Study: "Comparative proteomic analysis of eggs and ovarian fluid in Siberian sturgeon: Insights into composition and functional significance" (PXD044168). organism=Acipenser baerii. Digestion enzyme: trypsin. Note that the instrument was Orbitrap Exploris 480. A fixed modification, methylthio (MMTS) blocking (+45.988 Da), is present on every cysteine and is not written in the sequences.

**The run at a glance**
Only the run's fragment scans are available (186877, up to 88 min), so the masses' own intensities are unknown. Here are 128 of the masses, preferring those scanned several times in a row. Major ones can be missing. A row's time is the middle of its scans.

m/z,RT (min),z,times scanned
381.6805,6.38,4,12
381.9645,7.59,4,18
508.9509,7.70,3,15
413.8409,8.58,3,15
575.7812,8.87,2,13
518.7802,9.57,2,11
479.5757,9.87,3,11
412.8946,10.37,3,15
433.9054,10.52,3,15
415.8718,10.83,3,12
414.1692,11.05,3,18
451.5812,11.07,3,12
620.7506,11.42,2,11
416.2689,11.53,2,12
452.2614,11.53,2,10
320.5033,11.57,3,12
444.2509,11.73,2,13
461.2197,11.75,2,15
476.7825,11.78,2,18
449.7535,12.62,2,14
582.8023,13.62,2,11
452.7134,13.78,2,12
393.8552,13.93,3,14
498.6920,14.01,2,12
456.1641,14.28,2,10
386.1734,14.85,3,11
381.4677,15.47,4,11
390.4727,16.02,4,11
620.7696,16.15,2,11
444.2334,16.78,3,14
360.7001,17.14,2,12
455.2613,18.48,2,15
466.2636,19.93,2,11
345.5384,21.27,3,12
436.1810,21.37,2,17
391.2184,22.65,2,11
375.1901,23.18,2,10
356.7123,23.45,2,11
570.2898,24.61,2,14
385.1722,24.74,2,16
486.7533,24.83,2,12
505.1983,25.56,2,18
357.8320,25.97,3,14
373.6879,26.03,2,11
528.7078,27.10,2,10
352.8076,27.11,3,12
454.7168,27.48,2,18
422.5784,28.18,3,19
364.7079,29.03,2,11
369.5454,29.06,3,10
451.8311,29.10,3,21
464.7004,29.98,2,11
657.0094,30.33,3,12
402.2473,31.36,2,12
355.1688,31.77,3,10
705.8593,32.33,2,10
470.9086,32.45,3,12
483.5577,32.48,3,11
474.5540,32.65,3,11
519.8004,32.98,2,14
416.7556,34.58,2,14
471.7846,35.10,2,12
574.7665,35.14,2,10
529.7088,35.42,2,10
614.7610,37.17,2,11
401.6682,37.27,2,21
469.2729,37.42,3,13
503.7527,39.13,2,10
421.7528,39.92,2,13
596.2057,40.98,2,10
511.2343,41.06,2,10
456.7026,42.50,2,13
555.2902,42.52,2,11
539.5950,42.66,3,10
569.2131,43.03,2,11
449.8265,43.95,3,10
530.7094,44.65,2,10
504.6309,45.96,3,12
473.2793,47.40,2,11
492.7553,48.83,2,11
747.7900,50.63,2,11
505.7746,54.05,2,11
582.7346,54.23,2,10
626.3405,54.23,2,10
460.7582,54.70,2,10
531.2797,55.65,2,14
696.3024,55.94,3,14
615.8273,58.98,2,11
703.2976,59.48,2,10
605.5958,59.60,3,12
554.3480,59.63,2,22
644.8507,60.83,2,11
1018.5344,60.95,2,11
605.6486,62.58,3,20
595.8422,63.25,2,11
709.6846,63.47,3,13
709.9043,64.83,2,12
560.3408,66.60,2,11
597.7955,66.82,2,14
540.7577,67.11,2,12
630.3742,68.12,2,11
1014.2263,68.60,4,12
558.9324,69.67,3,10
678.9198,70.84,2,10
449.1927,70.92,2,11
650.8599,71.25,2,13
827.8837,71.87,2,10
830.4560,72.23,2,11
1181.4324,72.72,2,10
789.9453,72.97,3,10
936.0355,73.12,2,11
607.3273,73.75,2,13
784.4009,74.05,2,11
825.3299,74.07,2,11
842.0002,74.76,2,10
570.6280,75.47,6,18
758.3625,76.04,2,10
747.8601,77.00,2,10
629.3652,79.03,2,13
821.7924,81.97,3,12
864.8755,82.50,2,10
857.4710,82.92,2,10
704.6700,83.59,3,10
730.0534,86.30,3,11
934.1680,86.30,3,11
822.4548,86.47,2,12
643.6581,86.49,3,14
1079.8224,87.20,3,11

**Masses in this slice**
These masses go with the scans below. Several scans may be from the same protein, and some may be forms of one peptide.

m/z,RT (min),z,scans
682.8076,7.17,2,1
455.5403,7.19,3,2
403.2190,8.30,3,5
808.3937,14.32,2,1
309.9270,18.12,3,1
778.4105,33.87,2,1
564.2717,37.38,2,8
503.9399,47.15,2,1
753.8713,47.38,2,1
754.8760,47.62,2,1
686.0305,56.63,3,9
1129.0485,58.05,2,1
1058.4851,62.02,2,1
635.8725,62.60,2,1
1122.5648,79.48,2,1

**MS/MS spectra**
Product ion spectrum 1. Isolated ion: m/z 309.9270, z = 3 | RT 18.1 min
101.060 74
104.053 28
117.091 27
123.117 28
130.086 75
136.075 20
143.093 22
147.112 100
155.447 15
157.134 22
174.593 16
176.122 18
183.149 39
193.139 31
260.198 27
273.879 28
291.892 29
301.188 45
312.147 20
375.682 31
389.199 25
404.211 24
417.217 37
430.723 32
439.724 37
Fragment assignments: none
Call: unknown

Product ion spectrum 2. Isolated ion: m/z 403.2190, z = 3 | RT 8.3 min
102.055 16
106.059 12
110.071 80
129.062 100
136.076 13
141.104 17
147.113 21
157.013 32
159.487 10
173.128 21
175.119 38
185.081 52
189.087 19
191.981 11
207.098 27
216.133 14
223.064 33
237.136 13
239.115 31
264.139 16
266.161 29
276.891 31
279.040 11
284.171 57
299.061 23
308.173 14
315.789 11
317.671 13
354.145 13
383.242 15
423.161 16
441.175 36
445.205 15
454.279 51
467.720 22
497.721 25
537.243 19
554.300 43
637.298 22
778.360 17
Fragment assignments: 147.113: y1; 284.171: y2; 383.242: y3; 454.279: y4; 239.115: b2; 354.145: b3; 441.175: b4; 266.161: y2-H2O; 423.161: b4-H2O; 637.298: b6-H2O; 308.173: internal AVH; 110.071: Imm-H
Call: THDSITVAVHK
Confidence: high, 99%
Source protein: Ragulator complex protein LAMTOR5 (LAMTOR5, A0AAD8CNB8, Acipenser oxyrinchus)

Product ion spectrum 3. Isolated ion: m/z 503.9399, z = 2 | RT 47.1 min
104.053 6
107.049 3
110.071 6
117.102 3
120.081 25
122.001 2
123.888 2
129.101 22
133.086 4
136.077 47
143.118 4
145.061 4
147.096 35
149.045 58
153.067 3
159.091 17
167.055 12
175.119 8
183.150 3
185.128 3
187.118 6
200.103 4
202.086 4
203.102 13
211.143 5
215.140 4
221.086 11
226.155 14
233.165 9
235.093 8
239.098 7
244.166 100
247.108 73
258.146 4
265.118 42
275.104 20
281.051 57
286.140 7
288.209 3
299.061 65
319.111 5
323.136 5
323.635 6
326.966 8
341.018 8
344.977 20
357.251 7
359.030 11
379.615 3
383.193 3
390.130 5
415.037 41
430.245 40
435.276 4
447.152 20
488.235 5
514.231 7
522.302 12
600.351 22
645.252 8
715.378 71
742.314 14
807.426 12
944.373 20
Fragment assignments: none
Call: no confident match

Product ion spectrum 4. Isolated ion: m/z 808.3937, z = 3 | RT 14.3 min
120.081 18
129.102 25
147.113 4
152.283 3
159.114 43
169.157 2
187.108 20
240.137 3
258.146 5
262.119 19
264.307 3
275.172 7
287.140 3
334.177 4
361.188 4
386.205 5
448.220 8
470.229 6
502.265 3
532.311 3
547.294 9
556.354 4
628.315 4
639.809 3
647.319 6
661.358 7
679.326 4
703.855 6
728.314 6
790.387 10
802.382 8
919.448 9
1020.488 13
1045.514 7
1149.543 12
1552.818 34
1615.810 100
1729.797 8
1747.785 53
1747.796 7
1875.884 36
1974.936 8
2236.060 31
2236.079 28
Fragment assignments: 147.113: y1; 275.172: y2; 532.311: y4; 661.358: y5; 790.387: y6; 919.448: y7; 1020.488: y8; 1149.543: y9; 1747.785: y14; 1875.884: y15; 1974.936: y16; 2236.060: y18; 187.108: b2; 334.177: b3; 448.220: b4; 547.294: b5; 129.102: y1-H2O; 258.146: y2-NH3; 386.205: y3-H2O; 1729.797: y14-H2O; 628.315: b11-H2O^2; 159.114: a2; 802.382: parent-NH3^3; 262.119: internal FN; 361.188: internal VFN; 470.229: internal KPED; 728.314: internal PEDKEE; 120.081: Imm-F
Call: SVFNVKPEDKEETEEEKEQK picked at isotope +1
Confidence: high, 99%
Source protein: Hsp90 co-chaperone Cdc37 (cdc37, A0AAD8FTX9, Acipenser oxyrinchus)

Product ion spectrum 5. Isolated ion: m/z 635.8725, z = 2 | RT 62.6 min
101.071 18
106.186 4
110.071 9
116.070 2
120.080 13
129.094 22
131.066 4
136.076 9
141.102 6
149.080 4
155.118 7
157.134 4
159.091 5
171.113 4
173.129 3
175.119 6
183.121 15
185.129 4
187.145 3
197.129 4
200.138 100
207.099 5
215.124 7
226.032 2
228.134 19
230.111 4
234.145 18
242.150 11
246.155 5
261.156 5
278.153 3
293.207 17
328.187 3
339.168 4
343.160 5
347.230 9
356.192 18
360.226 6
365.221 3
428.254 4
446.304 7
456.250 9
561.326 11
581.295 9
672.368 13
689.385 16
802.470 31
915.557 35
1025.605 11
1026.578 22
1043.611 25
Fragment assignments: 234.145: y2; 347.230: y3; 446.304: y4; 561.326: y5; 689.385: y6; 802.470: y7; 915.557: y8; 1043.611: y9; 228.134: b2; 356.192: b3; 1025.605: y9-H2O; 1026.578: y9-NH3; 339.168: b3-NH3; 200.138: a2; 242.150: internal IQ; 328.187: internal DVI; 343.160: internal QDV; 456.250: internal LQDV; 101.071: Imm-Q
Call: NIQLLQDVISK
Confidence: high, 99%
Source protein: Hsp90 co-chaperone Cdc37 (cdc37, A0AAD8FTX9, Acipenser oxyrinchus)

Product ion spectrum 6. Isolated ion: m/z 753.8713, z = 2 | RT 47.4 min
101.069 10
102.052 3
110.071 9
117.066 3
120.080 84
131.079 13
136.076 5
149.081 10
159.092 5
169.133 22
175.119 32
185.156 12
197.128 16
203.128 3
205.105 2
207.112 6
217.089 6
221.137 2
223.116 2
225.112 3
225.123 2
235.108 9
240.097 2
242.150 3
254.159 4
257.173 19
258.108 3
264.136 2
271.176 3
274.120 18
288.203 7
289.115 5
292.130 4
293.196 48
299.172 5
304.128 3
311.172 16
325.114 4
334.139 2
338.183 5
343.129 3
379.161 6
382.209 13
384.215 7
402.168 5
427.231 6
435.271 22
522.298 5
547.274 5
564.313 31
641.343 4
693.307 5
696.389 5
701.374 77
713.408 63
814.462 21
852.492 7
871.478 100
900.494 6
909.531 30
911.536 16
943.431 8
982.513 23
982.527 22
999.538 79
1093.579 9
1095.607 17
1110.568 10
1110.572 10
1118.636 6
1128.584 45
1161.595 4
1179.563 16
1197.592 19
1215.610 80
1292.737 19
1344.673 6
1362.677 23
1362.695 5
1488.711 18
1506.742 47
Fragment assignments: 175.119: y1; 288.203: y2; 435.271: y3; 564.313: y4; 701.374: y5; 814.462: y6; 871.478: y7; 999.538: y8; 1128.584: y9; 1215.610: y10; 1362.677: y11; 292.130: b3; 379.161: b4; 943.431: b9; 271.176: y2-NH3; 982.513: y8-NH3; 1110.568: y9-H2O; 1197.592: y10-H2O; 1344.673: y11-H2O; 274.120: b3-H2O; 117.066: a2; 264.136: a3; 1506.742: parent; 207.112: internal SF-CO; 235.108: internal SF; 240.097: internal EQ-H2O; 258.108: internal EQ; 299.172: internal QGI; 101.069: Imm-Q; 110.071: Imm-H; 120.080: Imm-F
Call: GSFSEQGIHEFLR
Confidence: high, 99%
Source protein: Protein disulfide-isomerase A6 (EOD39_13565, A0A662YPL8, Acipenser ruthenus)

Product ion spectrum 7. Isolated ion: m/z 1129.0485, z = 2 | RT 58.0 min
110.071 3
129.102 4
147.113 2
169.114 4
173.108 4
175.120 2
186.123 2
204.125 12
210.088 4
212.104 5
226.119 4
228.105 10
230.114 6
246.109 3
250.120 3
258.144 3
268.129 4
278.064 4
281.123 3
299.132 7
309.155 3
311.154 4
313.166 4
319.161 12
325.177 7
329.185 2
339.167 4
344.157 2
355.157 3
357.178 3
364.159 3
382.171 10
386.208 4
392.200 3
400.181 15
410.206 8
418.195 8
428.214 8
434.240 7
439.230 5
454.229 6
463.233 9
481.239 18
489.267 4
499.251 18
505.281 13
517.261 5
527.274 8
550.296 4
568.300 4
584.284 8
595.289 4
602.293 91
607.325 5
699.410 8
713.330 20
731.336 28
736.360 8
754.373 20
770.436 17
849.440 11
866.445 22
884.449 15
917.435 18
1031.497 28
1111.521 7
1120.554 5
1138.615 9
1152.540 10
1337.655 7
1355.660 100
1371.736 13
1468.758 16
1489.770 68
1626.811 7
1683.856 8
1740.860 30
Fragment assignments: 147.113: y1; 319.161: y3; 602.293: y5; 731.336: y6; 917.435: y8; 1355.660: y12; 1468.758: y13; 1626.811: y15; 1683.856: y16; 1740.860: y17; 246.109: b3; 418.195: b5; 517.261: b6; 129.102: y1-H2O; 186.123: y2-H2O; 584.284: y5-H2O; 713.330: y6-H2O; 1337.655: y12-H2O; 299.132: b4-H2O; 400.181: b5-H2O; 499.251: b6-H2O; 884.449: b11-H2O; 489.267: a6; 1120.554: parent-NH3^2; 212.104: internal PN; 258.144: internal TVG; 329.185: internal ATVG; 439.230: internal PNIN
Call: GSTATVGGGTLPNINSVEPWDGK
Confidence: fairly high, 90%
Source protein: Protein disulfide-isomerase A6 (EOD39_13565, A0A662YPL8, Acipenser ruthenus)

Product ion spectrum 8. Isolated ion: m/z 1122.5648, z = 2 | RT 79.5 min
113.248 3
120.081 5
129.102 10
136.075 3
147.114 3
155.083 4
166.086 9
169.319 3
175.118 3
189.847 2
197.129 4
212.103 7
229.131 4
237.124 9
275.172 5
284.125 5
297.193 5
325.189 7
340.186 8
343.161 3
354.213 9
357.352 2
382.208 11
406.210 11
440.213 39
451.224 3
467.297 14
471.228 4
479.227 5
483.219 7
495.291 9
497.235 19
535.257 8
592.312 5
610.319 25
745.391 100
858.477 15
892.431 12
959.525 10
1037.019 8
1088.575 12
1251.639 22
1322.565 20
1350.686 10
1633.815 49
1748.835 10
Fragment assignments: 147.114: y1; 275.172: y2; 406.210: y3; 535.257: y4; 745.391: y6; 858.477: y7; 959.525: y8; 1088.575: y9; 1251.639: y10; 1350.686: y11; 1633.815: y14; 1748.835: y15; 1037.019: y19^2; 325.189: b4; 382.208: b5; 495.291: b6; 610.319: b7; 129.102: y1-H2O; 592.312: b7-H2O; 297.193: a4; 354.213: a5; 467.297: a6; 155.083: internal GP; 212.103: internal GPG; 284.125: internal DPA; 340.186: internal PLE; 343.161: internal GGLD; 440.213: internal PGGLD; 471.228: internal PLEM; 136.075: Imm-Y
Call: LGPGGLDPADVYETLPLEMQK picked at isotope +1
Confidence: high, 99%
Source protein: Hsp90 co-chaperone Cdc37 (cdc37, A0AAD8FTX9, Acipenser oxyrinchus)

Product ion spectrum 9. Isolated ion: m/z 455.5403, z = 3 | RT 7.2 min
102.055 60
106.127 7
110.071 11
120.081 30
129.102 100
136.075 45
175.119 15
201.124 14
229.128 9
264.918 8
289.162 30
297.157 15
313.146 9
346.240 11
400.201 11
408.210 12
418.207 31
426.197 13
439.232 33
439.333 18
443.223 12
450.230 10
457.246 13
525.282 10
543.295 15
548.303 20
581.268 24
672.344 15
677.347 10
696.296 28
Fragment assignments: 175.119: y1; 289.162: y3; 418.207: y4; 581.268: y5; 696.296: y6; 443.223: b4; 297.157: b3-H2O; 426.197: b4-NH3; 102.055: Imm-E; 136.075: Imm-Y
Call: KGEQPEDYEGGR
Confidence: high, 99%
Source protein: Protein disulfide-isomerase A6 (EOD39_13565, A0A662YPL8, Acipenser ruthenus)

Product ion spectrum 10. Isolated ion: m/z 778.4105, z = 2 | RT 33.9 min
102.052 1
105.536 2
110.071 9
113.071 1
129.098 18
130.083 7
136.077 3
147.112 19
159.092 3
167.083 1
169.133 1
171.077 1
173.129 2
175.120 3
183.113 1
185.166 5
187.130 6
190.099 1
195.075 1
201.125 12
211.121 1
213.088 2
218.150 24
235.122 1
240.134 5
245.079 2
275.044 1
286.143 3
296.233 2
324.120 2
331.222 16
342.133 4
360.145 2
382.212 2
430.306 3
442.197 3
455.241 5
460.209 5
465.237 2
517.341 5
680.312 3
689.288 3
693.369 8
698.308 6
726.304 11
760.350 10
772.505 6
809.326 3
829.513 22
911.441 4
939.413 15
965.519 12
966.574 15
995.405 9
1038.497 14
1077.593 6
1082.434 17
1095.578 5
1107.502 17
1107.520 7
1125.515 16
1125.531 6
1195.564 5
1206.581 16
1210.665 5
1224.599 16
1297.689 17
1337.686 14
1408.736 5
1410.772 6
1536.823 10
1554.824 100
Fragment assignments: 147.112: y1; 218.150: y2; 430.306: y4; 517.341: y5; 772.505: y8; 829.513: y9; 966.574: y10; 1210.665: y12; 1297.689: y13; 1410.772: y14; 460.209: b5; 726.304: b7; 939.413: b10; 1038.497: b11; 1125.515: b12; 1224.599: b13; 1337.686: b14; 1408.736: b15; 201.125: y2-NH3; 1077.593: y11-H2O; 240.134: b3-H2O; 442.197: b5-H2O; 1107.502: b12-H2O; 1206.581: b13-H2O; 1554.824: parent; 245.079: internal DE; 110.071: Imm-H
Call: GSLSDEHGGVVSVLAK picked at isotope +1
Confidence: high, 99%
Source protein: Ragulator complex protein LAMTOR5 (LAMTOR5, A0AAD8CNB8, Acipenser oxyrinchus)

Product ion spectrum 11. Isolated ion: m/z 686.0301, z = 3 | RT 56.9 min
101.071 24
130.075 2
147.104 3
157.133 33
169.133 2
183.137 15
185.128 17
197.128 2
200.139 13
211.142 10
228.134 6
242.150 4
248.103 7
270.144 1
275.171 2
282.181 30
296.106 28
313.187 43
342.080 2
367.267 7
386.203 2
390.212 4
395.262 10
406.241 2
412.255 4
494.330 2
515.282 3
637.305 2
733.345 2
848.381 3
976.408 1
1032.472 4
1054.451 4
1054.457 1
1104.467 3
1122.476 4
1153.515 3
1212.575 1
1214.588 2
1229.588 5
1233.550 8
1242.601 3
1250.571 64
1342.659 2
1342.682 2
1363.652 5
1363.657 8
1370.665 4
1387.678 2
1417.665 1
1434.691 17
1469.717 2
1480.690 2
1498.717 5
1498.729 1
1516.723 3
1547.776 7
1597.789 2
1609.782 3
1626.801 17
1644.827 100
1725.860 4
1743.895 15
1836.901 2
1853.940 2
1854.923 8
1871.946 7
Fragment assignments: none
Call: no confident match

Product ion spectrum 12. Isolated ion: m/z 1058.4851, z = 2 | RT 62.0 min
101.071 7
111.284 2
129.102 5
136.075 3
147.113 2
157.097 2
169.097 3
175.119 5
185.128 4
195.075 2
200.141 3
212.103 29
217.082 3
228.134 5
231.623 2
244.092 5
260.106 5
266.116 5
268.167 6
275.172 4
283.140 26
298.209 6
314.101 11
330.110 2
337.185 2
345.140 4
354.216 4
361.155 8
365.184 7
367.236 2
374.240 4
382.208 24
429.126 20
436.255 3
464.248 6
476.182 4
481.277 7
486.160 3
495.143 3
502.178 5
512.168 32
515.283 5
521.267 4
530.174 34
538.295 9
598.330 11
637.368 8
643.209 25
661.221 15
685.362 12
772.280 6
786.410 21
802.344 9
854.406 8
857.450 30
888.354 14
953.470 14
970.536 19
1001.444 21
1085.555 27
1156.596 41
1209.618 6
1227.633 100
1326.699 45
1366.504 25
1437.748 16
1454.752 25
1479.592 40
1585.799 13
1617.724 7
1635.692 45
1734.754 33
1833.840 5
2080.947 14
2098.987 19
Fragment assignments: 175.119: y1; 802.344: y7; 1001.444: y9; 1366.504: y12; 1479.592: y13; 1635.692: y15; 1734.754: y16; 1833.840: y17; 212.103: b2; 283.140: b3; 382.208: b4; 481.277: b5; 538.295: b6; 637.368: b7; 195.075: b2-NH3; 266.116: b3-NH3; 365.184: b4-NH3; 464.248: b5-NH3; 521.267: b6-NH3; 354.216: a4; 268.167: internal PAV; 367.236: internal PAVV; 101.071: Imm-Q
Call: NPAVVGVLCTDAQGHNLGCR
Confidence: high, 99%
Source protein: Ragulator complex protein LAMTOR5 (LAMTOR5, A0AAD8CNB8, Acipenser oxyrinchus)

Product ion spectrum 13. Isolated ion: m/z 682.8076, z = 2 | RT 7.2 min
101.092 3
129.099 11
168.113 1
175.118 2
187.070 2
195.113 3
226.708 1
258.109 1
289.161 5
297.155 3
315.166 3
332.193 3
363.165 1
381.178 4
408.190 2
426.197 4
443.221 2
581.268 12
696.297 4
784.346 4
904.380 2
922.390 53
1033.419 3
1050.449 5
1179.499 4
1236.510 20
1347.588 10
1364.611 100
The same neutral mass as scan 9, in a different charge state and at about the same time. Recurring here: scan 9's b4, y1, y3, y5 and y6.
Fragment assignments: 175.118: y1; 289.161: y3; 581.268: y5; 696.297: y6; 922.390: y8; 1050.449: y9; 1179.499: y10; 1236.510: y11; 315.166: b3; 443.221: b4; 784.346: b7; 904.380: y8-H2O; 1033.419: y9-NH3; 168.113: b2-H2O; 297.155: b3-H2O; 426.197: b4-NH3; 1364.611: parent; 187.070: internal GE; 258.109: internal EQ
Call: KGEQPEDYEGGR
Confidence: high, 99%
Source protein: Protein disulfide-isomerase A6 (EOD39_13565, A0A662YPL8, Acipenser ruthenus)

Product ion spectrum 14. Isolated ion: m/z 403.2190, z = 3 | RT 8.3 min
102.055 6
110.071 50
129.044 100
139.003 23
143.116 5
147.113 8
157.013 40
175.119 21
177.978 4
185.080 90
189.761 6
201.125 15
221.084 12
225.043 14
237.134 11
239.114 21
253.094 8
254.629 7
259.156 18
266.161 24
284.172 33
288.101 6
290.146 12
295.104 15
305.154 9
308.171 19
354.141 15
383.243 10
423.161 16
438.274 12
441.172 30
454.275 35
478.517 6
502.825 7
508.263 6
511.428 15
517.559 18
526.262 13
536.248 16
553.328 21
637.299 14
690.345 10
Same precursor as scan 2 and at about the same time. Recurring here: that scan's b2, b3, b4, y1, y2, y3 and y4.
Fragment assignments: 147.113: y1; 284.172: y2; 383.243: y3; 454.275: y4; 239.114: b2; 354.141: b3; 441.172: b4; 266.161: y2-H2O; 423.161: b4-H2O; 536.248: b5-H2O; 637.299: b6-H2O; 308.171: internal AVH; 110.071: Imm-H
Call: THDSITVAVHK
Confidence: high, 99%
Source protein: Ragulator complex protein LAMTOR5 (LAMTOR5, A0AAD8CNB8, Acipenser oxyrinchus)

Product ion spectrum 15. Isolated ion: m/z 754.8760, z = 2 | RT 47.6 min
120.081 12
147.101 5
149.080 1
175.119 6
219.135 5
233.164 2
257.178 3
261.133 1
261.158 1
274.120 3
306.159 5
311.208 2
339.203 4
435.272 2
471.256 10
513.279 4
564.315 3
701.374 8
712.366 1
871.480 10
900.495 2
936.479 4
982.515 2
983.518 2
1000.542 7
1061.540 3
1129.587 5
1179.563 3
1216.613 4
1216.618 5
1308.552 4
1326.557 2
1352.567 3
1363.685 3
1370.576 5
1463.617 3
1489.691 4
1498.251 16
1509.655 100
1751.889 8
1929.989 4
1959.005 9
Fragment assignments: 175.119: y1; 435.272: y3; 564.315: y4; 701.374: y5; 871.480: y7; 982.515: y8-NH3; 274.120: b3-H2O; 120.081: Imm-F; 983.518: y8-NH3 iso1
Call: GSFSEQGIHEFLR picked at isotope +2
Confidence: fairly high, 90%
Source protein: Protein disulfide-isomerase A6 (EOD39_13565, A0A662YPL8, Acipenser ruthenus)

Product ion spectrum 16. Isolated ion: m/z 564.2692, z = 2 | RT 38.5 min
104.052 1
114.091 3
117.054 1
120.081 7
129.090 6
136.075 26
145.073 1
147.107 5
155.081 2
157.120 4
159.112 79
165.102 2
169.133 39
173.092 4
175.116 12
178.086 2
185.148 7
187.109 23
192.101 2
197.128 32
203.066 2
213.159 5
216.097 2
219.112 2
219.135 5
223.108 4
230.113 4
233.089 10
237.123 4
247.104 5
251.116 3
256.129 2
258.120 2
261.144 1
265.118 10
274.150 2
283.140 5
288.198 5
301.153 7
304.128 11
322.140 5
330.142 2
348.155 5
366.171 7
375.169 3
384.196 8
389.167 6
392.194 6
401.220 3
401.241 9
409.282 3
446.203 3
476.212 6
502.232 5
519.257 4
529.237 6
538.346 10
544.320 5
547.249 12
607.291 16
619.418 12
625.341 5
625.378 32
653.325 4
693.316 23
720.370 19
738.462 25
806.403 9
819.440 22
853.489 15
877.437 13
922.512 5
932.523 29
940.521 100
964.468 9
Fragment assignments: 175.116: y1; 544.320: y5; 693.316: y6; 806.403: y7; 877.437: y8; 964.468: y9; 322.140: b3; 233.089: b2-H2O; 304.128: b3-H2O; 223.108: a2; 136.075: Imm-Y
Call: YSAICAQAVR
Confidence: high, 99%
Source protein: Uncharacterized protein (AOXY_G26461, A0AAD8CRE2, Acipenser oxyrinchus)
Probable co-eluting peptide: SVSDISHLIR (2+), giving 187.109: b2; 389.167: b4; 538.346: y4; 625.378: y5; 738.462: y6; 853.489: y7; 940.521: y8

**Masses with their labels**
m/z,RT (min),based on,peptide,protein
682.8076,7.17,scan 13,KGEQPEDYEGGR,Protein disulfide-isomerase A6 (A0A662YPL8)
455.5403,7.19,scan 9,KGEQPEDYEGGR,Protein disulfide-isomerase A6 (A0A662YPL8)
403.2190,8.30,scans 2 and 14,THDSITVAVHK,LAMTOR5
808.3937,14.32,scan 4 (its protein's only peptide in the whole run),SVFNVKPEDKEETEEEKEQK picked at isotope +1,cdc37 (rests on one peptide)
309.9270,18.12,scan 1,unknown,-
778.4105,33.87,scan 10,GSLSDEHGGVVSVLAK picked at isotope +1,LAMTOR5
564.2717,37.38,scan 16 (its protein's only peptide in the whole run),YSAICAQAVR,Uncharacterized protein (A0AAD8CRE2) (rests on one peptide)
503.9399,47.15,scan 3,unknown,-
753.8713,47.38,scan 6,GSFSEQGIHEFLR,Protein disulfide-isomerase A6 (A0A662YPL8)
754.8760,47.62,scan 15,GSFSEQGIHEFLR picked at isotope +2,Protein disulfide-isomerase A6 (A0A662YPL8)
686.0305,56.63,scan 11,unknown,-
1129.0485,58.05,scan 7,GSTATVGGGTLPNINSVEPWDGK,Protein disulfide-isomerase A6 (A0A662YPL8)
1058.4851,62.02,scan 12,NPAVVGVLCTDAQGHNLGCR,LAMTOR5
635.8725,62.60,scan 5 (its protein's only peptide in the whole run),NIQLLQDVISK,cdc37 (rests on one peptide)
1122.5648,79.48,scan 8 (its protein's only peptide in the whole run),LGPGGLDPADVYETLPLEMQK picked at isotope +1,cdc37 (rests on one peptide)

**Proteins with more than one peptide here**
- Scans 2, 10, 12 and 14: 3 peptides of Ragulator complex protein LAMTOR5 (LAMTOR5, A0AAD8CNB8, Acipenser oxyrinchus). These scans cover residues 15-50 and 78-88 of its 91 residues.
- Scans 4, 5 and 8: 3 peptides of Hsp90 co-chaperone Cdc37 (cdc37, A0AAD8FTX9, Acipenser oxyrinchus). These scans cover residues 129-148, 288-308 and 314-324 of its 376 residues.
- Scans 6, 7, 9, 13 and 15: 3 peptides of Protein disulfide-isomerase A6 (EOD39_13565, A0A662YPL8, Acipenser ruthenus). These scans cover residues 247-258, 376-388 and 395-417 of its 442 residues.